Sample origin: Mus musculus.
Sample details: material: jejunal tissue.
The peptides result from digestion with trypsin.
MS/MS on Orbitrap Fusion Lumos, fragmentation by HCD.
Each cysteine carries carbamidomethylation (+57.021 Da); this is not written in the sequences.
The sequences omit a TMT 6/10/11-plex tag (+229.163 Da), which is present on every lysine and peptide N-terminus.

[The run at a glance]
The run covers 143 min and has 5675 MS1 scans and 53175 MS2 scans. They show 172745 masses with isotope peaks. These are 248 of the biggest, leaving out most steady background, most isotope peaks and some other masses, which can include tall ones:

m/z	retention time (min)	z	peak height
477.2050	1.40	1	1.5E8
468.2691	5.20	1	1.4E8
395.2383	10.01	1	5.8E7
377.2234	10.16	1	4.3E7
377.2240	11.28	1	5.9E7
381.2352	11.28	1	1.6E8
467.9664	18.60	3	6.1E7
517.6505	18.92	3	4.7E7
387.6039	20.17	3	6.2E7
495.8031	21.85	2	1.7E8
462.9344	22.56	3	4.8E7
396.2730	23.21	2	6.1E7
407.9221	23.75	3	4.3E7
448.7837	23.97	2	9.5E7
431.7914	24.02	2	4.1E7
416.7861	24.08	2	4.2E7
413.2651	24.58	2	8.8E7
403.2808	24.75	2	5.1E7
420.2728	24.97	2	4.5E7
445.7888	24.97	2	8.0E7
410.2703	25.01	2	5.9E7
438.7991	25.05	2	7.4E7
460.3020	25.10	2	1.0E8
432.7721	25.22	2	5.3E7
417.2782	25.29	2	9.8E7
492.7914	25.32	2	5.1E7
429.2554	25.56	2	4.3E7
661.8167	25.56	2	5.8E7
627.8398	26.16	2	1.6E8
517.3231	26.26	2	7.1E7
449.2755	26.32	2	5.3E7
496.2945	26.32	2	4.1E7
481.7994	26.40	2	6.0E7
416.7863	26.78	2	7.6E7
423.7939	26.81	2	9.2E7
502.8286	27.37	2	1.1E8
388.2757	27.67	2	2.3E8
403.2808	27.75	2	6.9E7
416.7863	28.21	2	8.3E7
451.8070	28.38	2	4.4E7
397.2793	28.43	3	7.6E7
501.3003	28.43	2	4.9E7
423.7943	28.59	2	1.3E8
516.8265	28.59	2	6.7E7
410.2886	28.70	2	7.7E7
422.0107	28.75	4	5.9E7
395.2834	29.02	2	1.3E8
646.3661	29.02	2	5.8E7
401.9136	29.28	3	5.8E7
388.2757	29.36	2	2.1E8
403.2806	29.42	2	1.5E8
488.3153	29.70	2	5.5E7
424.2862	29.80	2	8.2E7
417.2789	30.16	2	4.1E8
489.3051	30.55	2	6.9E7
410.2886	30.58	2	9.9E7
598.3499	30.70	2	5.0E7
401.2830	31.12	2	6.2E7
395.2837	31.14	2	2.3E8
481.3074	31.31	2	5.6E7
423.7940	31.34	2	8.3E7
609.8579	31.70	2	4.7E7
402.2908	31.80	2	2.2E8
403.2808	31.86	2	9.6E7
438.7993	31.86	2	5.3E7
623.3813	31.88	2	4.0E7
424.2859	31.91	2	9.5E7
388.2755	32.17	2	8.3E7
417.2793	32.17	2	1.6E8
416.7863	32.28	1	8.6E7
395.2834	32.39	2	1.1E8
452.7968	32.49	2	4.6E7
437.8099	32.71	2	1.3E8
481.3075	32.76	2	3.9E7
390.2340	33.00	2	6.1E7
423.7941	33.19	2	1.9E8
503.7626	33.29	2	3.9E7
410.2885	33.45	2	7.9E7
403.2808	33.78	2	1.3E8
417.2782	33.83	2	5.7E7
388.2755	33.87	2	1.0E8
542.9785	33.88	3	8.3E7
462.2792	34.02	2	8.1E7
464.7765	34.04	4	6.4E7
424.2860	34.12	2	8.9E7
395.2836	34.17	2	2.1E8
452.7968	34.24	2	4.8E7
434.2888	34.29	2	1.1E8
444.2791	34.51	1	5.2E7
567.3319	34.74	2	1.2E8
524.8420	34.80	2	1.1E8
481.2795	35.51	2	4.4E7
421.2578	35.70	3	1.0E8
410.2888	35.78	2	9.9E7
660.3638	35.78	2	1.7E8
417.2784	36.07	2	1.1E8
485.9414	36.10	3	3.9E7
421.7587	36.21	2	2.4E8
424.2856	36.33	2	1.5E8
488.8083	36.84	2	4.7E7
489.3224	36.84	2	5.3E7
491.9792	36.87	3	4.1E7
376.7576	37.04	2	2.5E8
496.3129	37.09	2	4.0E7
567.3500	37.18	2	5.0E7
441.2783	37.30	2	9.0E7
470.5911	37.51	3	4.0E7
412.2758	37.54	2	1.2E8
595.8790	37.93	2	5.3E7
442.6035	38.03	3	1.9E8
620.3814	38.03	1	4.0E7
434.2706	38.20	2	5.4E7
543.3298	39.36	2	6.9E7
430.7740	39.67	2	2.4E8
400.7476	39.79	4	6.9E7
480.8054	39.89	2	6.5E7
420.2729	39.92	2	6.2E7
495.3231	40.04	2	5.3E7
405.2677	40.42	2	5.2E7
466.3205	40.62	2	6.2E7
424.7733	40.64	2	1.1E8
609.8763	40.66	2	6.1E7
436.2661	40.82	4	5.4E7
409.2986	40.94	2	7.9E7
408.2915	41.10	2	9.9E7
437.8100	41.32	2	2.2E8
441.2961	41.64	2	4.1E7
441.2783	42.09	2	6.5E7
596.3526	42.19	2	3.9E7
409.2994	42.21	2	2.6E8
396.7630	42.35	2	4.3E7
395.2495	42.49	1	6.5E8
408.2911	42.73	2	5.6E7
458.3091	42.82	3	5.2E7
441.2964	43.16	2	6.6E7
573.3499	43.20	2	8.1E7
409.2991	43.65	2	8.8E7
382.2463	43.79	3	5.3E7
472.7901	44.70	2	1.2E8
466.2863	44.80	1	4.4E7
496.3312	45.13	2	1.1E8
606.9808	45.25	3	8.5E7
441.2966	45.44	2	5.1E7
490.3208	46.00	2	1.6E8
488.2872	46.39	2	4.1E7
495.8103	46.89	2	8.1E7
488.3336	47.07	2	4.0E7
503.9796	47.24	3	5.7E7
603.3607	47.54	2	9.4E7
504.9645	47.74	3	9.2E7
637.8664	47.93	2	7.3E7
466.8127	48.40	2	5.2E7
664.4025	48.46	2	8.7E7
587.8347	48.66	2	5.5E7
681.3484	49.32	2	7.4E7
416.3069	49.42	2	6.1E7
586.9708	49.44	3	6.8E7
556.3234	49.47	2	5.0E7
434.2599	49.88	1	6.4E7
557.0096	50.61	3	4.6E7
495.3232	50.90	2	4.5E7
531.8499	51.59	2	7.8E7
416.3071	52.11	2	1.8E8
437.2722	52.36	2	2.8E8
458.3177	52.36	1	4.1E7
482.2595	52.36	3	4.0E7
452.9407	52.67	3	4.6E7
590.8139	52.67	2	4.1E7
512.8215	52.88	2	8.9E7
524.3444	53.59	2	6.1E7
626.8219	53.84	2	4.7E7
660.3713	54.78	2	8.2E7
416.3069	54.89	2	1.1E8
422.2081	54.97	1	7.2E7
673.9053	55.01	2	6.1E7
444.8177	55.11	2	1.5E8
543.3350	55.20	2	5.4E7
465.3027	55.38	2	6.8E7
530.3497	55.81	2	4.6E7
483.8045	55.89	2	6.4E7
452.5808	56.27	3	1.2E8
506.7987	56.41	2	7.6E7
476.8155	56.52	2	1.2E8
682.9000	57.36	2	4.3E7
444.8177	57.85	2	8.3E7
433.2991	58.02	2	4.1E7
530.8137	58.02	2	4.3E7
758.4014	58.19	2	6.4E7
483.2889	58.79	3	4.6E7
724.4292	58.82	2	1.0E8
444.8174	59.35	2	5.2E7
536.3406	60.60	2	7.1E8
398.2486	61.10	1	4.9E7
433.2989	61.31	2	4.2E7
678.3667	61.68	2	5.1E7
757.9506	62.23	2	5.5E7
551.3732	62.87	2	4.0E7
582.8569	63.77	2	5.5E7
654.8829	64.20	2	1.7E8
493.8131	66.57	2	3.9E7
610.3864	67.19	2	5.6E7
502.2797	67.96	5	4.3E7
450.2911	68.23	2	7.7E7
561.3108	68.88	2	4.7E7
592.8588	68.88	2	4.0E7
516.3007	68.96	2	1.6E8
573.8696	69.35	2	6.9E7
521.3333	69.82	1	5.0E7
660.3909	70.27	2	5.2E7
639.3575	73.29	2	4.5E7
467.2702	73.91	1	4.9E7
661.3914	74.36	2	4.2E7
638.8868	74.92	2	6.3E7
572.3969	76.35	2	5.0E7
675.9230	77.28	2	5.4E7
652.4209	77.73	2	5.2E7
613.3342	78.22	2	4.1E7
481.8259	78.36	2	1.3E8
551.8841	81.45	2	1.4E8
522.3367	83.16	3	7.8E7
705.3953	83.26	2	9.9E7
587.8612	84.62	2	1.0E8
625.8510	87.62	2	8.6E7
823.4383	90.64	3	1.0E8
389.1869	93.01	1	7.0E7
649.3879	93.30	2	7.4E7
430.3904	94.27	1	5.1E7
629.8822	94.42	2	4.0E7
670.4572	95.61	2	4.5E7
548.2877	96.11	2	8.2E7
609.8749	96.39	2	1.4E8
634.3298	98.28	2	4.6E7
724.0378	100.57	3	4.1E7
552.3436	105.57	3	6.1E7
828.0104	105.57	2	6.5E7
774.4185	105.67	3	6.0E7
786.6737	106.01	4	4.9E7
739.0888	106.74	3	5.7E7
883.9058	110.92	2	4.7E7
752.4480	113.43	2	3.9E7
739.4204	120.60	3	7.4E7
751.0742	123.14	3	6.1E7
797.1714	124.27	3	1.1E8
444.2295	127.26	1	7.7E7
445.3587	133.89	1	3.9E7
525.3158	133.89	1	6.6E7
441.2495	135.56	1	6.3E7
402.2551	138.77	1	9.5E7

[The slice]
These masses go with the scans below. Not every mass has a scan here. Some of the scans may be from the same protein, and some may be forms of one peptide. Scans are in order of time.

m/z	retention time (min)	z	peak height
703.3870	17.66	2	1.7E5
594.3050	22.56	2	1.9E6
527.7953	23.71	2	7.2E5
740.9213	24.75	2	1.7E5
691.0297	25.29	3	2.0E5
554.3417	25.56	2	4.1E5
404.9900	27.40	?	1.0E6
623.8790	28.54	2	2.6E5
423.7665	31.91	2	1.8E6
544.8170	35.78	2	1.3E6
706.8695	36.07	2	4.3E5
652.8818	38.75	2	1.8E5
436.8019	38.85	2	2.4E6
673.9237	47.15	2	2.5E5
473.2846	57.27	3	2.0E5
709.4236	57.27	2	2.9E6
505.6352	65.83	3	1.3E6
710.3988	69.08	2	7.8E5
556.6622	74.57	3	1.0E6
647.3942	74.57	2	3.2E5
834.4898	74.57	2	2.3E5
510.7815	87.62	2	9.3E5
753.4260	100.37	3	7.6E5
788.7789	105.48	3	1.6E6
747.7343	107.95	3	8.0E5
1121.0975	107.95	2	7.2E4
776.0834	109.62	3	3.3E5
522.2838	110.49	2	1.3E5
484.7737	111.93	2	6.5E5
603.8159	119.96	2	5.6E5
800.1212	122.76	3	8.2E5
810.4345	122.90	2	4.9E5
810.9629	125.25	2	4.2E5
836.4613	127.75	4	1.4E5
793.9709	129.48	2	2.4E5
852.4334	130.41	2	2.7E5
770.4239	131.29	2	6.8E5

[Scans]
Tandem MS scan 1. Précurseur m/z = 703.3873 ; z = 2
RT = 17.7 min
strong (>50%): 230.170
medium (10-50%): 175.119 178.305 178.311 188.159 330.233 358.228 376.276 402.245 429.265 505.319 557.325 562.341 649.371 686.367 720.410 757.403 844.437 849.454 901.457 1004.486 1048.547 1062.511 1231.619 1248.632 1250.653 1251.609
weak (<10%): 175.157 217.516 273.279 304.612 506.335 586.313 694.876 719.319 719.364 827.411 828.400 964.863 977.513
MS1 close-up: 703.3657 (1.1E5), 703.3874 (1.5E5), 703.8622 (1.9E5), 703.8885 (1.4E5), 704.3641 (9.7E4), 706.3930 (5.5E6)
Assigned peaks:
| m/z | ion |
|---|---|
| 376.276 | y1 +K |
| 505.319 | y2 +E |
| 562.341 | y3 +G |
| 649.371 | y4 +S |
| 720.410 | y5 +A |
| 849.454 | y6 +E |
| 977.513 | y7 +Q |
| 1048.547 | y8 +A |
| 358.228 | b1 +Q |
| 429.265 | b2 +A |
| 557.325 | b3 +Q |
| 686.367 | b4 +E |
| 757.403 | b5 +A |
| 844.437 | b6 +S |
| 901.457 | b7 +G |
| 827.411 | b6-NH3 |
| 330.233 | a1 |
| 694.876 | precursor-NH3^2+ |
| 230.170 | whole tag |
Proposed sequence: QAQEASGEK, 99%
Source protein: Leiomodin-1 (Lmod1, Q8BVA4)

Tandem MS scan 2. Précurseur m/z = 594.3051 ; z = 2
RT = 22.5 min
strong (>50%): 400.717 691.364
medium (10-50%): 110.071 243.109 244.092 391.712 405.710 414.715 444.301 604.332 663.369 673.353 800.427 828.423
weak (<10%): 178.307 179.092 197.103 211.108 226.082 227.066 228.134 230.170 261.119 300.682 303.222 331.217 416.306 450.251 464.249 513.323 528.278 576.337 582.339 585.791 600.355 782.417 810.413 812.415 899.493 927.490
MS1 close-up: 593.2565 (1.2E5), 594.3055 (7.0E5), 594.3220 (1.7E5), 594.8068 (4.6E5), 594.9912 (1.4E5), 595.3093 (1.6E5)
Assigned peaks:
| m/z | ion |
|---|---|
| 261.119 | y2 +QN |
| 331.217 | b1 +T |
| 444.301 | b2 +I |
| 604.332 | b3 +C |
| 691.364 | b4 +S |
| 828.423 | b5 +H |
| 414.715 | b5^2+ |
| 927.490 | b6 +V |
| 464.249 | b6^2+ |
| 528.278 | b7^2+ +Q |
| 243.109 | y2-H2O |
| 244.092 | y2-NH3 |
| 673.353 | b4-H2O |
| 810.413 | b5-H2O |
| 405.710 | b5-H2O^2+ |
| 303.222 | a1 |
| 416.306 | a2 |
| 576.337 | a3 |
| 663.369 | a4 |
| 800.427 | a5 |
| 899.493 | a6 |
| 585.791 | precursor-NH3^2+ |
| 228.134 | int VQ |
| 110.071 | imm. H |
| 230.170 | whole tag |
Proposed sequence: TICSHVQN, 99%
Source protein: Large ribosomal subunit protein uL6 (Rpl9, P51410)

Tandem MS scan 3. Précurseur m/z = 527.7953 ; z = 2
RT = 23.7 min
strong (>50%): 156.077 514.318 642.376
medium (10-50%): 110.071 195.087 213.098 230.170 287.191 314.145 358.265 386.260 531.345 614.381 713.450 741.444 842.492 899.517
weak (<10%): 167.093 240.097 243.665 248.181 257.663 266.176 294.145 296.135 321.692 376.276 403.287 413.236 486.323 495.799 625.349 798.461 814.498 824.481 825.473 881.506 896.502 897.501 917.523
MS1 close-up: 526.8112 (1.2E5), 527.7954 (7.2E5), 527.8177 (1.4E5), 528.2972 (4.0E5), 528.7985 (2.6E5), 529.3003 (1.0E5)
Assigned peaks:
| m/z | ion |
|---|---|
| 156.077 | y1 +H |
| 213.098 | y2 +G |
| 314.145 | y3 +T |
| 287.191 | b1 +G |
| 386.260 | b2 +V |
| 514.318 | b3 +Q |
| 642.376 | b4 +Q |
| 741.444 | b5 +V |
| 842.492 | b6 +T |
| 899.517 | b7 +G |
| 195.087 | y2-H2O |
| 296.135 | y3-H2O |
| 625.349 | b4-NH3 |
| 824.481 | b6-H2O |
| 825.473 | b6-NH3 |
| 881.506 | b7-H2O |
| 358.265 | a2 |
| 486.323 | a3 |
| 614.381 | a4 |
| 713.450 | a5 |
| 814.498 | a6 |
| 110.071 | imm. H |
| 230.170 | whole tag |
Proposed sequence: GVQQVTGH, 99%
Source protein: NADH dehydrogenase [ubiquinone] 1 alpha subcomplex subunit 12 (Ndufa12, Q7TMF3)

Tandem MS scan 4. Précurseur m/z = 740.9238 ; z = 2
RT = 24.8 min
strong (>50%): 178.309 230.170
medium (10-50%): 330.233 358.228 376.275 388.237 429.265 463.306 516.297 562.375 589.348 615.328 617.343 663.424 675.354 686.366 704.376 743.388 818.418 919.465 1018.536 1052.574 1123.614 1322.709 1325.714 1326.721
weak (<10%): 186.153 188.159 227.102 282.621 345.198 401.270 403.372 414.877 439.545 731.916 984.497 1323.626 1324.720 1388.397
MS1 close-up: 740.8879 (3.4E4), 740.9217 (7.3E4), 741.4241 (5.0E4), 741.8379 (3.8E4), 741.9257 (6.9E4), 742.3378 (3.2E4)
Assigned peaks:
| m/z | ion |
|---|---|
| 376.275 | y1 +K |
| 463.306 | y2 +S |
| 562.375 | y3 +V |
| 663.424 | y4 +T |
| 1052.574 | y8 |
| 1123.614 | y9 +A |
| 358.228 | b1 +Q |
| 429.265 | b2 +A |
| 516.297 | b3 +S |
| 617.343 | b4 +T |
| 704.376 | b5 +S |
| 818.418 | b6 +N |
| 919.465 | b7 +T |
| 1018.536 | b8 +V |
| 686.366 | b5-H2O |
| 330.233 | a1 |
| 401.270 | a2 |
| 589.348 | a4 |
| 731.916 | precursor-H2O^2+ |
| 230.170 | whole tag |
Proposed sequence: QASTSNTVSK, 99%
Source protein: Caveolae-associated protein 2 (Cavin2, Q63918)

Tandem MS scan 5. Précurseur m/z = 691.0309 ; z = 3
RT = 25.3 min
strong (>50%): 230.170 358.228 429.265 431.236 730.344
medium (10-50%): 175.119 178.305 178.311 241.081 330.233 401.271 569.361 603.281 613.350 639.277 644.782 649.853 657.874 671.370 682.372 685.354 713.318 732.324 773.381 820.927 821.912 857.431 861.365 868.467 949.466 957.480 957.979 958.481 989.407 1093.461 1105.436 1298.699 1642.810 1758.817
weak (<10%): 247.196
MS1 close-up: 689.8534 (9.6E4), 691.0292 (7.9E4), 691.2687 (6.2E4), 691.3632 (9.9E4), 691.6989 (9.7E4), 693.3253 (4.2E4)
Assigned peaks:
| m/z | ion |
|---|---|
| 175.119 | y1 +R |
| 431.236 | y4 +GQA |
| 730.344 | y7 +PSD |
| 1298.699 | y10 +PNK |
| 649.853 | y10^2+ |
| 1642.810 | y13 +PSC |
| 821.912 | y13^2+ |
| 857.431 | y14^2+ +A |
| 358.228 | b1 +Q |
| 429.265 | b2 +A |
| 613.350 | b4 +PS |
| 773.381 | b5 +C |
| 671.370 | b8^2+ +PNK |
| 820.927 | b11^2+ +PSD |
| 713.318 | y7-NH3 |
| 330.233 | a1 |
| 401.271 | a2 |
| 685.354 | precursor-NH3^3+ |
| 569.361 | int PNK |
| 868.467 | int PNKPSD |
| 230.170 | whole tag |
Proposed sequence: QAPSCPNKPSDGQAR, 99%
Source protein: Leiomodin-1 (Lmod1, Q8BVA4)

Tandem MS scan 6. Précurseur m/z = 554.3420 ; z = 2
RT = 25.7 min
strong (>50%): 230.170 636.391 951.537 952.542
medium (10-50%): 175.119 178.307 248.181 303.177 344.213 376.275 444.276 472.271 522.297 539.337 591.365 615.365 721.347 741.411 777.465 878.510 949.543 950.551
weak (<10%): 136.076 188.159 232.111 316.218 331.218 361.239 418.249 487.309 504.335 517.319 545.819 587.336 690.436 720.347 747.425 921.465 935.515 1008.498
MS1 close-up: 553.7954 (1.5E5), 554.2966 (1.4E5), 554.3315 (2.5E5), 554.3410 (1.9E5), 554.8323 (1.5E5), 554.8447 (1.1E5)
Assigned peaks:
| m/z | ion |
|---|---|
| 376.275 | y1 +K |
| 591.365 | y4 +GSA |
| 690.436 | y5 +V |
| 777.465 | y6 +S |
| 331.218 | b1 +T |
| 418.249 | b2 +S |
| 517.319 | b3 +V |
| 230.170 | whole tag |
Proposed sequence: TSVGSAK, 90%
Source protein: AP-1 complex subunit mu-2 (Ap1m2, Q9WVP1)

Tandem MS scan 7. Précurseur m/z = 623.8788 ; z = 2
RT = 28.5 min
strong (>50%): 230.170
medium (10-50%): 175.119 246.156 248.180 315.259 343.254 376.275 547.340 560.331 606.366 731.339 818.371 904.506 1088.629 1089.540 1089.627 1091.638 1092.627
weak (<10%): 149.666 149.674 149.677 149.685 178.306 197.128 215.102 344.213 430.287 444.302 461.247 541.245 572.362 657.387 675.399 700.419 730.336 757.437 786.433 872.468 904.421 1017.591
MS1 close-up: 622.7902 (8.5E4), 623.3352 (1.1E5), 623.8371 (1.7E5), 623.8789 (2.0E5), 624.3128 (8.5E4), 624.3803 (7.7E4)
Assigned peaks:
| m/z | ion |
|---|---|
| 376.275 | y1 +K |
| 547.340 | y3 +GN |
| 675.399 | y4 +Q |
| 904.506 | y6 +TQ |
| 343.254 | b1 +I |
| 444.302 | b2 +T |
| 572.362 | b3 +Q |
| 700.419 | b4 +Q |
| 757.437 | b5 +G |
| 657.387 | y4-H2O |
| 786.433 | y5-NH3 |
| 315.259 | a1 |
| 230.170 | whole tag |
Proposed sequence: ITQQGNK, 99%
Source protein: AP-1 complex subunit mu-2 (Ap1m2, Q9WVP1)

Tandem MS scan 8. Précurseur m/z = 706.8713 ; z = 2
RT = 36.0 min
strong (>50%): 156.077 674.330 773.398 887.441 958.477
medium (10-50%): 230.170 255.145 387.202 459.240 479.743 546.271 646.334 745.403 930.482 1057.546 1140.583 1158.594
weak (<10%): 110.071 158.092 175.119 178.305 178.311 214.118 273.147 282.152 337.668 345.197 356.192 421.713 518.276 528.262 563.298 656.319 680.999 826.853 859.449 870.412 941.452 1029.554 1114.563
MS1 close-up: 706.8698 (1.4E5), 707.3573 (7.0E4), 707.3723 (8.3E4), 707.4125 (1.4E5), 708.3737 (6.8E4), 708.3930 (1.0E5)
Assigned peaks:
| m/z | ion |
|---|---|
| 156.077 | y1 +H |
| 255.145 | y2 +V |
| 356.192 | y3 +T |
| 345.197 | b1 +D |
| 459.240 | b2 +N |
| 546.271 | b3 +S |
| 674.330 | b4 +Q |
| 773.398 | b5 +V |
| 887.441 | b6 +N |
| 958.477 | b7 +A |
| 1057.546 | b8 +V |
| 1158.594 | b9 +T |
| 528.262 | b3-H2O |
| 656.319 | b4-H2O |
| 870.412 | b6-NH3 |
| 941.452 | b7-NH3 |
| 1140.583 | b9-H2O |
| 518.276 | a3 |
| 646.334 | a4 |
| 745.403 | a5 |
| 859.449 | a6 |
| 930.482 | a7 |
| 1029.554 | a8 |
| 214.118 | int VN |
| 110.071 | imm. H |
| 230.170 | whole tag |
Proposed sequence: DNSQVNAVTVH, 99%
Source protein: Caveolae-associated protein 2 (Cavin2, Q63918)

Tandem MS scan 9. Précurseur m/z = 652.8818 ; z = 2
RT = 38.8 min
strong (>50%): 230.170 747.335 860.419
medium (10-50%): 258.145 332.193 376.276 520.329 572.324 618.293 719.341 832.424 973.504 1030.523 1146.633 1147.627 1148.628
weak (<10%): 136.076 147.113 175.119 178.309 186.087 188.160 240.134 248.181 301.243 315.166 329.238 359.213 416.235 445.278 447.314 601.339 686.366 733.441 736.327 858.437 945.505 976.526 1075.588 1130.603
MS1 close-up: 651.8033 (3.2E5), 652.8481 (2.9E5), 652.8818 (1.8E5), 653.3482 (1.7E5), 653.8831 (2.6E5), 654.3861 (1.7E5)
Assigned peaks:
| m/z | ion |
|---|---|
| 376.276 | y1 +K |
| 520.329 | y3 +GS |
| 733.441 | y5 +NV |
| 976.526 | y8 +GAD |
| 329.238 | b1 +V |
| 572.324 | b4 +GAD |
| 686.366 | b5 +N |
| 301.243 | a1 |
| 230.170 | whole tag |
Proposed sequence: VGADNVGSK, 75%
Source protein: Large ribosomal subunit protein uL10 (Rplp0, P14869), if the peptide is right

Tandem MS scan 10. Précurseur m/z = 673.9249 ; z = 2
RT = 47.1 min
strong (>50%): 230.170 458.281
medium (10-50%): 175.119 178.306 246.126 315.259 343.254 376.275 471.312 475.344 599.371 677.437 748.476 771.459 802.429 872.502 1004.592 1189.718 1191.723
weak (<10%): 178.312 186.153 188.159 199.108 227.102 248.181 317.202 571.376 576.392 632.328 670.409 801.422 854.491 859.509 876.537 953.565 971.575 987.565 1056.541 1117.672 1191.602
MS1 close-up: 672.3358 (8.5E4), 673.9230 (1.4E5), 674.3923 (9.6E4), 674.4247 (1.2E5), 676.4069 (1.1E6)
Assigned peaks:
| m/z | ion |
|---|---|
| 376.275 | y1 +K |
| 475.344 | y2 +V |
| 576.392 | y3 +T |
| 677.437 | y4 +T |
| 748.476 | y5 +A |
| 876.537 | y6 +Q |
| 1004.592 | y7 +Q |
| 343.254 | b1 +I |
| 471.312 | b2 +Q |
| 599.371 | b3 +Q |
| 670.409 | b4 +A |
| 771.459 | b5 +T |
| 872.502 | b6 +T |
| 971.575 | b7 +V |
| 859.509 | y6-NH3 |
| 987.565 | y7-NH3 |
| 854.491 | b6-H2O |
| 953.565 | b7-H2O |
| 315.259 | a1 |
| 571.376 | a3 |
| 230.170 | whole tag |
Proposed sequence: IQQATTVK, 99%
Source protein: Large ribosomal subunit protein uL6 (Rpl9, P51410)

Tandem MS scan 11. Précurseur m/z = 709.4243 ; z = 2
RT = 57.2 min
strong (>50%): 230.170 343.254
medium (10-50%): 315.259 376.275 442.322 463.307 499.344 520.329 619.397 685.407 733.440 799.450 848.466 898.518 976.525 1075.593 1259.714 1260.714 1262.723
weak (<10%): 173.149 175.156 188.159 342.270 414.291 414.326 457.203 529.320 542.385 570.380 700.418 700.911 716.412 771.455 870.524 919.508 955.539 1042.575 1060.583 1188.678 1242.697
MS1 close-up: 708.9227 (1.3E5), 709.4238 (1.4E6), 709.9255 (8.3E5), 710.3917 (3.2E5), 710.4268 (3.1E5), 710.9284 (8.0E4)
Assigned peaks:
| m/z | ion |
|---|---|
| 376.275 | y1 +K |
| 463.307 | y2 +S |
| 520.329 | y3 +G |
| 619.397 | y4 +V |
| 733.440 | y5 +N |
| 848.466 | y6 +D |
| 919.508 | y7 +A |
| 976.525 | y8 +G |
| 1075.593 | y9 +V |
| 343.254 | b1 +I |
| 442.322 | b2 +V |
| 499.344 | b3 +G |
| 570.380 | b4 +A |
| 685.407 | b5 +D |
| 799.450 | b6 +N |
| 898.518 | b7 +V |
| 955.539 | b8 +G |
| 1042.575 | b9 +S |
| 716.412 | y5-NH3 |
| 315.259 | a1 |
| 414.326 | a2 |
| 542.385 | a4 |
| 771.455 | a6 |
| 870.524 | a7 |
| 700.418 | precursor-H2O^2+ |
| 700.911 | precursor-NH3^2+ |
| 230.170 | whole tag |
Proposed sequence: IVGADNVGSK, 99%
Source protein: Large ribosomal subunit protein uL10 (Rplp0, P14869)

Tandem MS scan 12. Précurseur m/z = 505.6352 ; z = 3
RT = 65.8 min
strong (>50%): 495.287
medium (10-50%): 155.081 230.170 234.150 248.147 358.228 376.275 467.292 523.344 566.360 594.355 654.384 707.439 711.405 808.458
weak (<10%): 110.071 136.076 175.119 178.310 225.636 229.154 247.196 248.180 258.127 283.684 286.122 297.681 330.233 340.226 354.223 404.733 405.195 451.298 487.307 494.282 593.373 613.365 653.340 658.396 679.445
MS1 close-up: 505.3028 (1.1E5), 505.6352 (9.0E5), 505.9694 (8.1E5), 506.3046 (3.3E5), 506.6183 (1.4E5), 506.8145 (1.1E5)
Assigned peaks:
| m/z | ion |
|---|---|
| 376.275 | y1 +K |
| 523.344 | y2 +F |
| 654.384 | y3 +M |
| 711.405 | y4 +G |
| 808.458 | y5 +P |
| 404.733 | y5^2+ |
| 358.228 | b1 +Q |
| 495.287 | b2 +H |
| 248.147 | b2^2+ |
| 594.355 | b3 +V |
| 297.681 | b3^2+ |
| 707.439 | b4 +I |
| 354.223 | b4^2+ |
| 330.233 | a1 |
| 467.292 | a2 |
| 566.360 | a3 |
| 679.445 | a4 |
| 155.081 | int PG |
| 286.122 | int PGM |
| 110.071 | imm. H |
| 230.170 | whole tag |
Proposed sequence: QHVIPGMFK, 99%
Source protein: Cytoplasmic aconitate hydratase (Aco1, P28271)

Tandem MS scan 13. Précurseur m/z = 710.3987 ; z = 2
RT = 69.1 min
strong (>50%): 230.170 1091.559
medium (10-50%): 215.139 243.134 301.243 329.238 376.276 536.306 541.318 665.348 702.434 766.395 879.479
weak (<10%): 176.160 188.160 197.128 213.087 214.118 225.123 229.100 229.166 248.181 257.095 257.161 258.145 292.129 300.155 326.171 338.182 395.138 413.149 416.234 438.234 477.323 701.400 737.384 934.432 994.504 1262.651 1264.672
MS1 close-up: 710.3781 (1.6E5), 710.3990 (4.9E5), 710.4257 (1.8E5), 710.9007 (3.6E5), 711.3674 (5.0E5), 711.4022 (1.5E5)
Assigned peaks:
| m/z | ion |
|---|---|
| 376.276 | y1 +K |
| 536.306 | y2 +C |
| 665.348 | y3 +E |
| 766.395 | y4 +T |
| 879.479 | y5 +I |
| 994.504 | y6 +D |
| 1091.559 | y7 +P |
| 329.238 | b1 +V |
| 541.318 | b3 +PD |
| 301.243 | a1 |
| 701.400 | precursor-H2O^2+ |
| 197.128 | int IT-H2O |
| 213.087 | int PD |
| 215.139 | int IT |
| 326.171 | int PDI |
| 230.170 | whole tag |
Proposed sequence: VPDITECK, 99%
Source protein: NADH dehydrogenase [ubiquinone] 1 beta subcomplex subunit 10 (Ndufb10, Q9DCS9)

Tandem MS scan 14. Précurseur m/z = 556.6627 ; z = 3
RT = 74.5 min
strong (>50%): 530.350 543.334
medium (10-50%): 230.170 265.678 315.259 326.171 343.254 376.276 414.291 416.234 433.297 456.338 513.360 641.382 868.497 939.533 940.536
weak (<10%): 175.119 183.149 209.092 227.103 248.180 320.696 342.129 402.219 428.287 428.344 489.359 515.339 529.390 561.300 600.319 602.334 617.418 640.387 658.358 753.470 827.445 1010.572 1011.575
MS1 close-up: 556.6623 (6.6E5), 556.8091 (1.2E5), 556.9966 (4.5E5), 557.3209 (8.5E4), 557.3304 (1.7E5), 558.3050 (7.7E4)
Assigned peaks:
| m/z | ion |
|---|---|
| 376.276 | y1 +K |
| 433.297 | y2 +G |
| 530.350 | y3 +P |
| 265.678 | y3^2+ |
| 343.254 | b1 +L |
| 414.291 | b2 +A |
| 543.334 | b3 +E |
| 640.387 | b4 +P |
| 753.470 | b5 +L |
| 868.497 | b6 +D |
| 939.533 | b7 +A |
| 1010.572 | b8 +A |
| 641.382 | y4-NH3 |
| 1011.575 | y8-NH3 |
| 315.259 | a1 |
| 515.339 | a3 |
| 209.092 | int EP-H2O |
| 227.103 | int EP |
| 326.171 | int PLD |
| 230.170 | whole tag |
| 940.536 | b7 isotope |
Proposed sequence: LAEPLDAAQPGK, 99%
Source protein: Cytoplasmic aconitate hydratase (Aco1, P28271)

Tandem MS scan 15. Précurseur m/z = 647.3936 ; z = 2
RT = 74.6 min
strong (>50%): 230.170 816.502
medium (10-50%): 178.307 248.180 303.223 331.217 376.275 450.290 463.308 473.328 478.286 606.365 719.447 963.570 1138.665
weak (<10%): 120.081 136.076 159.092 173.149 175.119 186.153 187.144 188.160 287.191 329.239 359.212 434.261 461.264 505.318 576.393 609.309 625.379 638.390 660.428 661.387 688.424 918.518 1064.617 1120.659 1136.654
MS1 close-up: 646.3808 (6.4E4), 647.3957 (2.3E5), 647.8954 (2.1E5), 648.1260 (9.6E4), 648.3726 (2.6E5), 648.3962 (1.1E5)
Assigned peaks:
| m/z | ion |
|---|---|
| 376.275 | y1 +K |
| 505.318 | y2 +E |
| 606.365 | y3 +T |
| 719.447 | y4 +L |
| 816.502 | y5 +P |
| 963.570 | y6 +F |
| 331.217 | b1 +T |
| 478.286 | b2 +F |
| 688.424 | b4 +PL |
| 918.518 | b6 +TE |
| 303.223 | a1 |
| 450.290 | a2 |
| 660.428 | a4 |
| 638.390 | precursor-H2O^2+ |
| 120.081 | imm. F |
| 230.170 | whole tag |
Proposed sequence: TFPLTEK, 99%
Source protein: Large ribosomal subunit protein uL10 (Rplp0, P14869)

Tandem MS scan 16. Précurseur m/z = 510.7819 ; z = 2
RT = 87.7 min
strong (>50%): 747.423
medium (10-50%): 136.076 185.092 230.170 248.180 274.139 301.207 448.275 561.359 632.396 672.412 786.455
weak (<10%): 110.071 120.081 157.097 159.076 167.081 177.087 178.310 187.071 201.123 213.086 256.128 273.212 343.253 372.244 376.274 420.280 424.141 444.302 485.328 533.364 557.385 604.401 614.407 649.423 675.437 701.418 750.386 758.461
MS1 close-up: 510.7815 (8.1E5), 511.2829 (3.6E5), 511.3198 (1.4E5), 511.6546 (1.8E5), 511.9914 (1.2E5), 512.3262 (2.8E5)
Assigned peaks:
| m/z | ion |
|---|---|
| 177.087 | y2 +SA |
| 274.139 | y3 +P |
| 301.207 | b1 +A |
| 448.275 | b2 +F |
| 561.359 | b3 +L |
| 632.396 | b4 +A |
| 747.423 | b5 +D |
| 159.076 | y2-H2O |
| 256.128 | y3-H2O |
| 273.212 | a1 |
| 420.280 | a2 |
| 533.364 | a3 |
| 604.401 | a4 |
| 157.097 | int PS-CO |
| 167.081 | int PS-H2O |
| 185.092 | int PS |
| 187.071 | int AD |
| 213.086 | int DP |
| 120.081 | imm. F |
| 230.170 | whole tag |
Proposed sequence: AFLADPSA, 99%
Source protein: Large ribosomal subunit protein uL10 (Rplp0, P14869)

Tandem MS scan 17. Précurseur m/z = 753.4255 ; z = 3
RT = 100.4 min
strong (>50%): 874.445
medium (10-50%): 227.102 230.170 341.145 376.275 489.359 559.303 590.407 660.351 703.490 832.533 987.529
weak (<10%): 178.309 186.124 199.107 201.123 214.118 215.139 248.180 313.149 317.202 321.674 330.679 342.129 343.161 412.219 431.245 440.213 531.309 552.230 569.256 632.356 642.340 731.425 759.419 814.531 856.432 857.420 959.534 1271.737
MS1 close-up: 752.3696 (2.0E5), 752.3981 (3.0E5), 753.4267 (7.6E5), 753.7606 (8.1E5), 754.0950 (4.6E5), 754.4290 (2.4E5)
Assigned peaks:
| m/z | ion |
|---|---|
| 376.275 | y1 +K |
| 489.359 | y2 +L |
| 590.407 | y3 +T |
| 703.490 | y4 +I |
| 832.533 | y5 +E |
| 1271.737 | y9 |
| 317.202 | b1 +S |
| 431.245 | b2 +N |
| 559.303 | b3 +Q |
| 660.351 | b4 +T |
| 759.419 | b5 +V |
| 874.445 | b6 +D |
| 987.529 | b7 +I |
| 642.340 | b4-H2O |
| 856.432 | b6-H2O |
| 857.420 | b6-NH3 |
| 531.309 | a3 |
| 632.356 | a4 |
| 731.425 | a5 |
| 959.534 | a7 |
| 186.124 | int NV-CO |
| 199.107 | int PE-CO |
| 201.123 | int TV |
| 214.118 | int NV |
| 215.139 | int IT |
| 227.102 | int PE |
| 341.145 | int PEN |
| 343.161 | int ENV |
| 440.213 | int PENV |
| 569.256 | int PENVE |
| 230.170 | whole tag |
Proposed sequence: SNQTVDIPENVEITLK, 99%
Source protein: Large ribosomal subunit protein uL6 (Rpl9, P51410)

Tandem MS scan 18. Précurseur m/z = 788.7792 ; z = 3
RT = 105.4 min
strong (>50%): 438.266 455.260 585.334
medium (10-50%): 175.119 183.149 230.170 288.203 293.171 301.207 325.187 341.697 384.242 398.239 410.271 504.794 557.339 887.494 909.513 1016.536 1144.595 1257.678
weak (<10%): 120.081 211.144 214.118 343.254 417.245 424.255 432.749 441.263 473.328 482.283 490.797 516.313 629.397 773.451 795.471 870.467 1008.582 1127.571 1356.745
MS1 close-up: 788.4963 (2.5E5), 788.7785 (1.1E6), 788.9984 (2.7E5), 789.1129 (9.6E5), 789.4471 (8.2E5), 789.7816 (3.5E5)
Assigned peaks:
| m/z | ion |
|---|---|
| 175.119 | y1 +R |
| 288.203 | y2 +I |
| 417.245 | y3 +E |
| 516.313 | y4 +V |
| 629.397 | y5 +L |
| 773.451 | y7 +GS |
| 887.494 | y8 +N |
| 1016.536 | y9 +E |
| 1144.595 | y10 +Q |
| 1257.678 | y11 +I |
| 1356.745 | y12 +V |
| 301.207 | b1 +A |
| 438.266 | b2 +H |
| 585.334 | b3 +F |
| 293.171 | b3^2+ |
| 341.697 | b4^2+ +P |
| 795.471 | b5 +I |
| 398.239 | b5^2+ |
| 909.513 | b6 +N |
| 455.260 | b6^2+ |
| 1008.582 | b7 +V |
| 504.794 | b7^2+ |
| 870.467 | y8-NH3 |
| 1127.571 | y10-NH3 |
| 410.271 | a2 |
| 557.339 | a3 |
| 183.149 | int PI-CO |
| 211.144 | int PI |
| 214.118 | int NV |
| 325.187 | int PIN |
| 424.255 | int PINV |
| 120.081 | imm. F |
| 230.170 | whole tag |
Proposed sequence: AHFPINVVIQENGSLVEIR, 99%
Source protein: Large ribosomal subunit protein uL6 (Rpl9, P51410)

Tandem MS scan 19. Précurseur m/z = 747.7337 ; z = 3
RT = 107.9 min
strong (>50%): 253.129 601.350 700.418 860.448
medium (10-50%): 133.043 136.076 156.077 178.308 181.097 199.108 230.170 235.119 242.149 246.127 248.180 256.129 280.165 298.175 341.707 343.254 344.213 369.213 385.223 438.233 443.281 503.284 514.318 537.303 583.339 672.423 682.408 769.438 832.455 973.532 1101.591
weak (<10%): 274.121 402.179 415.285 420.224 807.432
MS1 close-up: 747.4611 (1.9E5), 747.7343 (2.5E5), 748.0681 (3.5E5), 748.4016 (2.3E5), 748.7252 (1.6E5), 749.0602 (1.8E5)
Assigned peaks:
| m/z | ion |
|---|---|
| 156.077 | y1 +H |
| 253.129 | y2 +P |
| 807.432 | y8 |
| 344.213 | b1 +N |
| 443.281 | b2 +V |
| 514.318 | b3 +A |
| 601.350 | b4 +S |
| 700.418 | b5 +V |
| 860.448 | b6 +C |
| 973.532 | b7 +L |
| 1101.591 | b8 +Q |
| 235.119 | y2-H2O |
| 583.339 | b4-H2O |
| 682.408 | b5-H2O |
| 415.285 | a2 |
| 672.423 | a5 |
| 832.455 | a6 |
| 181.097 | int PT-H2O |
| 199.108 | int PT |
| 242.149 | int LQ |
| 246.127 | int CL-CO |
| 274.121 | int CL |
| 280.165 | int PTV-H2O |
| 298.175 | int PTV |
| 369.213 | int PTVA |
| 402.179 | int CLQ |
| 133.043 | imm. C(cam) |
| 136.076 | imm. Y |
| 230.170 | whole tag |
Proposed sequence: NVASVCLQIGYPTVASVPH, 99%
Source protein: Large ribosomal subunit protein uL10 (Rplp0, P14869)

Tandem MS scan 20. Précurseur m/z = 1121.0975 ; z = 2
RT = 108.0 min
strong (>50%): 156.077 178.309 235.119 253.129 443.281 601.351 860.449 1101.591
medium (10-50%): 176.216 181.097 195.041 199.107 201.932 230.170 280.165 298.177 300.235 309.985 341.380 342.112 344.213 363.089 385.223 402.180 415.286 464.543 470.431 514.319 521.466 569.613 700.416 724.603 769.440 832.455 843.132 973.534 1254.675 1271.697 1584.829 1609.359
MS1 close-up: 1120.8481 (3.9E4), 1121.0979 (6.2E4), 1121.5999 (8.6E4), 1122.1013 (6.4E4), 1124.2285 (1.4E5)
The same neutral mass as scan 19, in a different charge state and at about the same time. Shared peaks include that scan's b3, b4, b5, b6, b7, b8, y1 and y2.
Assigned peaks:
| m/z | ion |
|---|---|
| 156.077 | y1 +H |
| 253.129 | y2 +P |
| 344.213 | b1 +N |
| 443.281 | b2 +V |
| 514.319 | b3 +A |
| 601.351 | b4 +S |
| 700.416 | b5 +V |
| 860.449 | b6 +C |
| 973.534 | b7 +L |
| 1101.591 | b8 +Q |
| 1271.697 | b10 +IG |
| 235.119 | y2-H2O |
| 1254.675 | b10-NH3 |
| 415.286 | a2 |
| 832.455 | a6 |
| 181.097 | int PT-H2O |
| 199.107 | int PT |
| 280.165 | int PTV-H2O |
| 298.177 | int PTV |
| 402.180 | int CLQ |
| 230.170 | whole tag |
Proposed sequence: NVASVCLQIGYPTVASVPH, 99%
Source protein: Large ribosomal subunit protein uL10 (Rplp0, P14869)

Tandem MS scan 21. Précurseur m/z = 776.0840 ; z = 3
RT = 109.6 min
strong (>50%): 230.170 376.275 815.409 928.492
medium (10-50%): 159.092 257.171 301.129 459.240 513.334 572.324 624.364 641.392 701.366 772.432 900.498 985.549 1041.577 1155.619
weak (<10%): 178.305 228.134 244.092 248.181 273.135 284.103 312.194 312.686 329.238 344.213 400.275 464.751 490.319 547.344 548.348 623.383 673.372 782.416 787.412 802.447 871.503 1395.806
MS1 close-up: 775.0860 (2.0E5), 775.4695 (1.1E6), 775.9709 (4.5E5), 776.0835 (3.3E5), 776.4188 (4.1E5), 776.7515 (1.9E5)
Assigned peaks:
| m/z | ion |
|---|---|
| 376.275 | y1 +K |
| 513.334 | y2 +H |
| 257.171 | y2^2+ |
| 641.392 | y3 +Q |
| 772.432 | y4 +M |
| 871.503 | y5 +V |
| 985.549 | y6 +N |
| 344.213 | b1 +N |
| 459.240 | b2 +D |
| 572.324 | b3 +I |
| 701.366 | b4 +E |
| 815.409 | b5 +N |
| 928.492 | b6 +I |
| 1041.577 | b7 +L |
| 1155.619 | b8 +N |
| 623.383 | y3-H2O |
| 624.364 | y3-NH3 |
| 312.686 | y3-NH3^2+ |
| 673.372 | a4 |
| 787.412 | a5 |
| 900.498 | a6 |
| 228.134 | int NI |
| 244.092 | int EN |
| 273.135 | int NW-CO |
| 301.129 | int NW |
| 159.092 | imm. W |
| 230.170 | whole tag |
Proposed sequence: NDIENILNWNVMQHK, 99%
Source protein: Cytoplasmic aconitate hydratase (Aco1, P28271)

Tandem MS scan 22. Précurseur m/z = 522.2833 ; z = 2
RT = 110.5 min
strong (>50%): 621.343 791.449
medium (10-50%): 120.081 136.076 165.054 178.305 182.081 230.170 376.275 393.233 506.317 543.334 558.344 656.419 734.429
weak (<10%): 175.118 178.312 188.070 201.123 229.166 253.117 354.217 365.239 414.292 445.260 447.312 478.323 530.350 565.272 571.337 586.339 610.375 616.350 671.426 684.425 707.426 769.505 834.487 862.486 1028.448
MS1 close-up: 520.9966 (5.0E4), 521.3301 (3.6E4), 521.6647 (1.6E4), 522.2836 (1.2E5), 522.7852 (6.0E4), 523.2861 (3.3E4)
Assigned peaks:
| m/z | ion |
|---|---|
| 182.081 | y1 +Y |
| 253.117 | y2 +A |
| 393.233 | b1 +Y |
| 506.317 | b2 +L |
| 621.343 | b3 +D |
| 734.429 | b4 +L |
| 791.449 | b5 +G |
| 862.486 | b6 +A |
| 365.239 | a1 |
| 478.323 | a2 |
| 834.487 | a6 |
| 136.076 | imm. Y |
| 230.170 | whole tag |
Proposed sequence: YLDLGAY, 99%
Source protein: NADH dehydrogenase [ubiquinone] 1 beta subcomplex subunit 10 (Ndufb10, Q9DCS9)

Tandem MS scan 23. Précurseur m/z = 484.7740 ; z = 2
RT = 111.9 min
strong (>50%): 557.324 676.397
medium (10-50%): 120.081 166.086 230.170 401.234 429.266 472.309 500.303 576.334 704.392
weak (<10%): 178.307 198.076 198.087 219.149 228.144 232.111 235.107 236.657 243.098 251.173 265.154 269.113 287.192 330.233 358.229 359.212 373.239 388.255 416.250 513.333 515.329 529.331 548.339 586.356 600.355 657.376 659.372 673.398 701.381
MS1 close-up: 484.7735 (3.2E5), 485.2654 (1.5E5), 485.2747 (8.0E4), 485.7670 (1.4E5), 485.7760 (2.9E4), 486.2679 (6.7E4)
Assigned peaks:
| m/z | ion |
|---|---|
| 166.086 | y1 +F |
| 265.154 | y2 +V |
| 287.192 | b1 +G |
| 401.234 | b2 +N |
| 500.303 | b3 +V |
| 557.324 | b4 +G |
| 704.392 | b5 +F |
| 373.239 | a2 |
| 472.309 | a3 |
| 529.331 | a4 |
| 676.397 | a5 |
| 120.081 | imm. F |
| 230.170 | whole tag |
Proposed sequence: GNVGFVF, 99%
Source protein: Large ribosomal subunit protein uL10 (Rplp0, P14869)

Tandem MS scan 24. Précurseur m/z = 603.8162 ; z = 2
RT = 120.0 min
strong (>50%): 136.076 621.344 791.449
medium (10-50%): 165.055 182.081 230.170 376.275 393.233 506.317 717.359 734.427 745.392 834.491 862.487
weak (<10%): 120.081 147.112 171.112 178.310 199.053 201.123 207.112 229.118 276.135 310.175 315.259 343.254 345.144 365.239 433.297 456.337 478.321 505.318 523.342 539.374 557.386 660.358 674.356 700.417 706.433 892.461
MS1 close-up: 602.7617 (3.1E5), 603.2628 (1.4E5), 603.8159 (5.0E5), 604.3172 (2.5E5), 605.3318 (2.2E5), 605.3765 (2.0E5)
Relative to scan 22, this peptide measures about 163.07 Da heavier. The peaks in common include that scan's b1, b2, b3, b4, b5, b6 and y1.
Assigned peaks:
| m/z | ion |
|---|---|
| 182.081 | y1 +Y |
| 345.144 | y2 +Y |
| 393.233 | b1 +Y |
| 506.317 | b2 +L |
| 621.344 | b3 +D |
| 734.427 | b4 +L |
| 791.449 | b5 +G |
| 862.487 | b6 +A |
| 365.239 | a1 |
| 478.321 | a2 |
| 706.433 | a4 |
| 834.491 | a6 |
| 171.112 | int LG |
| 201.123 | int LD-CO |
| 229.118 | int LD |
| 136.076 | imm. Y |
| 230.170 | whole tag |
Proposed sequence: YLDLGAYY, 99%
Source protein: NADH dehydrogenase [ubiquinone] 1 beta subcomplex subunit 10 (Ndufb10, Q9DCS9)

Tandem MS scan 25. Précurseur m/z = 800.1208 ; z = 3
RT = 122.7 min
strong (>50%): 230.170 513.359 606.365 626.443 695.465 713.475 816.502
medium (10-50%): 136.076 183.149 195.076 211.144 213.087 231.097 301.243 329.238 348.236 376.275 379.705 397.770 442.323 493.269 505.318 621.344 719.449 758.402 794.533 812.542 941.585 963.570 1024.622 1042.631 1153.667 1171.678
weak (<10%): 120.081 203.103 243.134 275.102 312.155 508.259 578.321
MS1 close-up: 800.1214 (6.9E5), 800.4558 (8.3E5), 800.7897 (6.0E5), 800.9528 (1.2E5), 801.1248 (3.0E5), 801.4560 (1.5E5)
Relative to scan 15, this peptide measures about 1104.57 Da heavier. Recurring here: that scan's y1, y2, y3, y4, y5 and y6.
Assigned peaks:
| m/z | ion |
|---|---|
| 376.275 | y1 +K |
| 505.318 | y2 +E |
| 606.365 | y3 +T |
| 719.449 | y4 +L |
| 816.502 | y5 +P |
| 963.570 | y6 +F |
| 329.238 | b1 +V |
| 442.323 | b2 +L |
| 513.359 | b3 +A |
| 626.443 | b4 +L |
| 713.475 | b5 +S |
| 812.542 | b6 +V |
| 941.585 | b7 +E |
| 1042.631 | b8 +T |
| 1171.678 | b9 +E |
| 695.465 | b5-H2O |
| 794.533 | b6-H2O |
| 1024.622 | b8-H2O |
| 1153.667 | b9-H2O |
| 301.243 | a1 |
| 183.149 | int PL-CO |
| 203.103 | int ET-CO |
| 211.144 | int PL |
| 213.087 | int ET-H2O |
| 231.097 | int ET |
| 120.081 | imm. F |
| 136.076 | imm. Y |
| 230.170 | whole tag |
Proposed sequence: VLALSVETEYTFPLTEK, 99%
Source protein: Large ribosomal subunit protein uL10 (Rplp0, P14869)

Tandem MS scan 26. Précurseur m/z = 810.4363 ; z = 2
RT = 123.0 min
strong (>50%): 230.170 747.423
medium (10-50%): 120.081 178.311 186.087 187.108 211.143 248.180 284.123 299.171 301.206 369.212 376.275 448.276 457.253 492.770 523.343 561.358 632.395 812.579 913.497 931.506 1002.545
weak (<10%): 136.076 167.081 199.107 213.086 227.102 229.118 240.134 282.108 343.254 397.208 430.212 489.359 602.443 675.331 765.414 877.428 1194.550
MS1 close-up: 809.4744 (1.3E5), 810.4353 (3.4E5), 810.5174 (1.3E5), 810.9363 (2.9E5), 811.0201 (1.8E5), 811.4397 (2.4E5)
Compared with scan 16, the neutral mass is about 599.31 Da heavier. Recurring here: that scan's b1, b2, b3, b4 and b5.
Assigned peaks:
| m/z | ion |
|---|---|
| 187.108 | y2 +PA |
| 301.206 | b1 +A |
| 448.276 | b2 +F |
| 561.358 | b3 +L |
| 632.395 | b4 +A |
| 747.423 | b5 +D |
| 931.506 | b7 +PS |
| 1002.545 | b8 +A |
| 240.134 | y3-H2O |
| 913.497 | b7-H2O |
| 284.123 | int ADP |
| 397.208 | int LADP |
| 120.081 | imm. F |
| 230.170 | whole tag |
Proposed sequence: AFLADPSAFAAAAPA, 99%
Source protein: Large ribosomal subunit protein uL10 (Rplp0, P14869)

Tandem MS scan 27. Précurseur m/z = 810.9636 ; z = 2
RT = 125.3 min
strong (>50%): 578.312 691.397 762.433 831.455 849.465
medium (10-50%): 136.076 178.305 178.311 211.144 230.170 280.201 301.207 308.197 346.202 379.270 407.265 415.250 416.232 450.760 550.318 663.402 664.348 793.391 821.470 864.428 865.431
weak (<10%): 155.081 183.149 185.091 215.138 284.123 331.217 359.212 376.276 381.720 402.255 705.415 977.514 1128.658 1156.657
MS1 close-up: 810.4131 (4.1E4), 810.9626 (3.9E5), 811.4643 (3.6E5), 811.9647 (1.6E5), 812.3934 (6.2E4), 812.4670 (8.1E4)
Assigned peaks:
| m/z | ion |
|---|---|
| 301.207 | b1 +A |
| 415.250 | b2 +N |
| 578.312 | b3 +Y |
| 691.397 | b4 +L |
| 762.433 | b5 +A |
| 849.465 | b6 +S |
| 1156.657 | b9 +PPL |
| 831.455 | b6-H2O |
| 550.318 | a3 |
| 663.402 | a4 |
| 821.470 | a6 |
| 1128.658 | a9 |
| 183.149 | int PL-CO |
| 185.091 | int SP |
| 211.144 | int PL |
| 308.197 | int PPL |
| 407.265 | int PPLV |
| 136.076 | imm. Y |
| 230.170 | whole tag |
Proposed sequence: ANYLASPPLVIAY, 99%
Source protein: Cytoplasmic aconitate hydratase (Aco1, P28271)

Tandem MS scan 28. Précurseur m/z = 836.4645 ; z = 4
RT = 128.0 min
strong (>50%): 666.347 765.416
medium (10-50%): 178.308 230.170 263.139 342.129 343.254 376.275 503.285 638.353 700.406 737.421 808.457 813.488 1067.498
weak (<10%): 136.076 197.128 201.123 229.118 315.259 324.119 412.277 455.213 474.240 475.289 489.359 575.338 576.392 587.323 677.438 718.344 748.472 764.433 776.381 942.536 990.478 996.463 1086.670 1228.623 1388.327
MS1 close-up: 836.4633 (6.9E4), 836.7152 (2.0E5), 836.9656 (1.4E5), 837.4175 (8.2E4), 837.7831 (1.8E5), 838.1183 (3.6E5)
Against scan 10, the neutral mass is about 1995.99 Da heavier. Shared peaks include that scan's y1, y3, y4 and y5.
Assigned peaks:
| m/z | ion |
|---|---|
| 376.275 | y1 +K |
| 576.392 | y3 +TV |
| 677.438 | y4 +T |
| 748.472 | y5 +A |
| 474.240 | b2 +DE |
| 587.323 | b3 +L |
| 700.406 | b4 +I |
| 813.488 | b5 +L |
| 942.536 | b6 +E |
| 1228.623 | b9 +GND |
| 230.170 | whole tag |
Proposed sequence: DELILEGNDIELVSNSAALIQQATTVK, 90%
Source protein: Large ribosomal subunit protein uL6 (Rpl9, P51410)

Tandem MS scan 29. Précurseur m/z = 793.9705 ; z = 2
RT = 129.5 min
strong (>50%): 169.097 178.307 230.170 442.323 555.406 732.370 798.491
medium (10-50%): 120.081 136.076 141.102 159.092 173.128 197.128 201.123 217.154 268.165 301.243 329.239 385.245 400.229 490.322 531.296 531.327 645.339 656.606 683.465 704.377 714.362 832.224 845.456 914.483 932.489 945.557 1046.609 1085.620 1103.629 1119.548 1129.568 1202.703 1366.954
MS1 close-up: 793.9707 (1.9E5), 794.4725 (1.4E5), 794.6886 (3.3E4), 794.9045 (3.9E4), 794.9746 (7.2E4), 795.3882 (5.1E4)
Assigned peaks:
| m/z | ion |
|---|---|
| 217.154 | y2 +VV |
| 385.245 | y4 +PA |
| 329.239 | b1 +V |
| 442.323 | b2 +I |
| 555.406 | b3 +L |
| 683.465 | b4 +Q |
| 798.491 | b5 +D |
| 945.557 | b6 +F |
| 1046.609 | b7 +T |
| 1103.629 | b8 +G |
| 1202.703 | b9 +V |
| 1085.620 | b8-H2O |
| 301.243 | a1 |
| 268.165 | int VPA |
| 120.081 | imm. F |
| 230.170 | whole tag |
Proposed sequence: VILQDFTGVPAVV, 99%
Source protein: Cytoplasmic aconitate hydratase (Aco1, P28271)

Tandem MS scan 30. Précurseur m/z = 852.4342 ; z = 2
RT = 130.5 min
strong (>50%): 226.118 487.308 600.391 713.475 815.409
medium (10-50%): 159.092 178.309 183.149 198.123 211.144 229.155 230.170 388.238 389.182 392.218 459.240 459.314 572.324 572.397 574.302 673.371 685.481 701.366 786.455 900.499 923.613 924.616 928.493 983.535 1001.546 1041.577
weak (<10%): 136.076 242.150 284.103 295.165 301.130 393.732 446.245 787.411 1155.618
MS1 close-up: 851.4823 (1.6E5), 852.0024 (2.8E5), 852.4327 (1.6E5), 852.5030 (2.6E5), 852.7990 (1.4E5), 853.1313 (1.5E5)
Compared with scan 21, the neutral mass is about 622.38 Da lighter. Shared peaks include scan 21's b2, b3, b4, b5, b6, b7 and b8.
Assigned peaks:
| m/z | ion |
|---|---|
| 459.240 | b2 +ND |
| 572.324 | b3 +I |
| 701.366 | b4 +E |
| 815.409 | b5 +N |
| 928.493 | b6 +I |
| 1041.577 | b7 +L |
| 1155.618 | b8 +N |
| 673.371 | a4 |
| 787.411 | a5 |
| 900.499 | a6 |
| 159.092 | imm. W |
| 230.170 | whole tag |
Proposed sequence: NDIENILNWNVM, 99%
Source protein: Cytoplasmic aconitate hydratase (Aco1, P28271)

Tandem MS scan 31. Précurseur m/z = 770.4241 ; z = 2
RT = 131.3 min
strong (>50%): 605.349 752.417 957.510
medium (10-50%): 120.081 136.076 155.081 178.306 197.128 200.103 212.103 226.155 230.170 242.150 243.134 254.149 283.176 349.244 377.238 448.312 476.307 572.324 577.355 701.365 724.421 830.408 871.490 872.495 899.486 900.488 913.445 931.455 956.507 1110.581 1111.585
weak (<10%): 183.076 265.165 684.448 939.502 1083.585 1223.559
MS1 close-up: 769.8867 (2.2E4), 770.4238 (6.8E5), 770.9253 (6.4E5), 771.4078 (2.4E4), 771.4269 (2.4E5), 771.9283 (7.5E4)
Assigned peaks:
| m/z | ion |
|---|---|
| 377.238 | b1 +F |
| 476.307 | b2 +V |
| 605.349 | b3 +E |
| 752.417 | b4 +F |
| 899.486 | b5 +F |
| 956.507 | b6 +G |
| 1110.581 | b8 +PG |
| 242.150 | y2-H2O |
| 243.134 | y2-NH3 |
| 349.244 | a1 |
| 448.312 | a2 |
| 577.355 | a3 |
| 724.421 | a4 |
| 871.490 | a5 |
| 212.103 | int GPG |
| 254.149 | int PGV |
| 120.081 | imm. F |
| 230.170 | whole tag |
Proposed sequence: FVEFFGPGVAQL, 99%
Source protein: Cytoplasmic aconitate hydratase (Aco1, P28271)

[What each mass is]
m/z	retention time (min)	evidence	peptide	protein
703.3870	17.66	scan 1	QAQEASGEK	Lmod1
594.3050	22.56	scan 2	TICSHVQN	Rpl9
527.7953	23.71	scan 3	GVQQVTGH	Ndufa12
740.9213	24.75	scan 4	QASTSNTVSK	Cavin2
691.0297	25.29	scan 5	QAPSCPNKPSDGQAR	Lmod1
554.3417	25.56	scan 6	TSVGSAK	Ap1m2
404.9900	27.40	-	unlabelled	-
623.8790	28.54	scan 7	ITQQGNK	Ap1m2
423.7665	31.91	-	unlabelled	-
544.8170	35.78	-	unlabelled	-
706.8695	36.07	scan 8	DNSQVNAVTVH	Cavin2
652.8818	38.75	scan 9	VGADNVGSK (uncertain)	Rplp0, if the peptide is right
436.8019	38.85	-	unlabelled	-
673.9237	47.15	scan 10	IQQATTVK	Rpl9
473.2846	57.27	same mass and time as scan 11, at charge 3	IVGADNVGSK	Rplp0
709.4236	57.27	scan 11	IVGADNVGSK	Rplp0
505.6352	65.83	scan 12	QHVIPGMFK	Aco1
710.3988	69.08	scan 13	VPDITECK	Ndufb10
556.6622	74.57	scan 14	LAEPLDAAQPGK	Aco1
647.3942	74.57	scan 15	TFPLTEK	Rplp0
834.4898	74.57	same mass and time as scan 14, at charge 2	LAEPLDAAQPGK	Aco1
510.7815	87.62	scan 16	AFLADPSA	Rplp0
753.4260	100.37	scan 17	SNQTVDIPENVEITLK	Rpl9
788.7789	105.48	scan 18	AHFPINVVIQENGSLVEIR	Rpl9
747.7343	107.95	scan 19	NVASVCLQIGYPTVASVPH	Rplp0
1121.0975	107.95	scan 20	NVASVCLQIGYPTVASVPH	Rplp0
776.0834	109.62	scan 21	NDIENILNWNVMQHK	Aco1
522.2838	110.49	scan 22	YLDLGAY	Ndufb10
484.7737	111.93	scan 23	GNVGFVF	Rplp0
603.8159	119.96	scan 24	YLDLGAYY	Ndufb10
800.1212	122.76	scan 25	VLALSVETEYTFPLTEK	Rplp0
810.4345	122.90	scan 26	AFLADPSAFAAAAPA	Rplp0
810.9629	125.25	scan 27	ANYLASPPLVIAY	Aco1
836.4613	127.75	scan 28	DELILEGNDIELVSNSAALIQQATTVK	Rpl9
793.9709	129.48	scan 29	VILQDFTGVPAVV	Aco1
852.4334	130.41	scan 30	NDIENILNWNVM	Aco1
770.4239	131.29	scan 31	FVEFFGPGVAQL	Aco1

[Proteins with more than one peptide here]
- Scans 1 and 5: 2 peptides of Leiomodin-1 (Lmod1, Q8BVA4). These scans cover residues 289-303 and 479-487 of its 595 residues.
- Scans 2, 10, 17, 18 and 28: 5 peptides of Large ribosomal subunit protein uL6 (Rpl9, P51410). These scans cover residues 6-21, 72-79, 97-115 and 142-168 of its 192 residues.
- Scans 4 and 8: 2 peptides of Caveolae-associated protein 2 (Cavin2, Q63918). These scans cover residues 49-59 and 104-113 of its 418 residues.
- Scans 6 and 7: 2 peptides of AP-1 complex subunit mu-2 (Ap1m2, Q9WVP1). These scans cover residues 135-141 and 327-333 of its 423 residues.
- Scans 11, 15, 16, 19, 20, 23, 25 and 26: 7 peptides of Large ribosomal subunit protein uL10 (Rplp0, P14869). These scans cover residues 29-38, 84-90, 221-239, 248-264 and 267-281 of its 317 residues. Scan 9 may belong here too.
- Scans 12, 14, 21, 27, 29, 30 and 31: 7 peptides of Cytoplasmic aconitate hydratase (Aco1, P28271). These scans cover residues 8-19, 58-72, 83-95, 277-288, 548-560 and 602-610 of its 889 residues.
- Scans 13, 22 and 24: 3 peptides of NADH dehydrogenase [ubiquinone] 1 beta subcomplex subunit 10 (Ndufb10, Q9DCS9). These scans cover residues 71-78 and 143-150 of its 176 residues.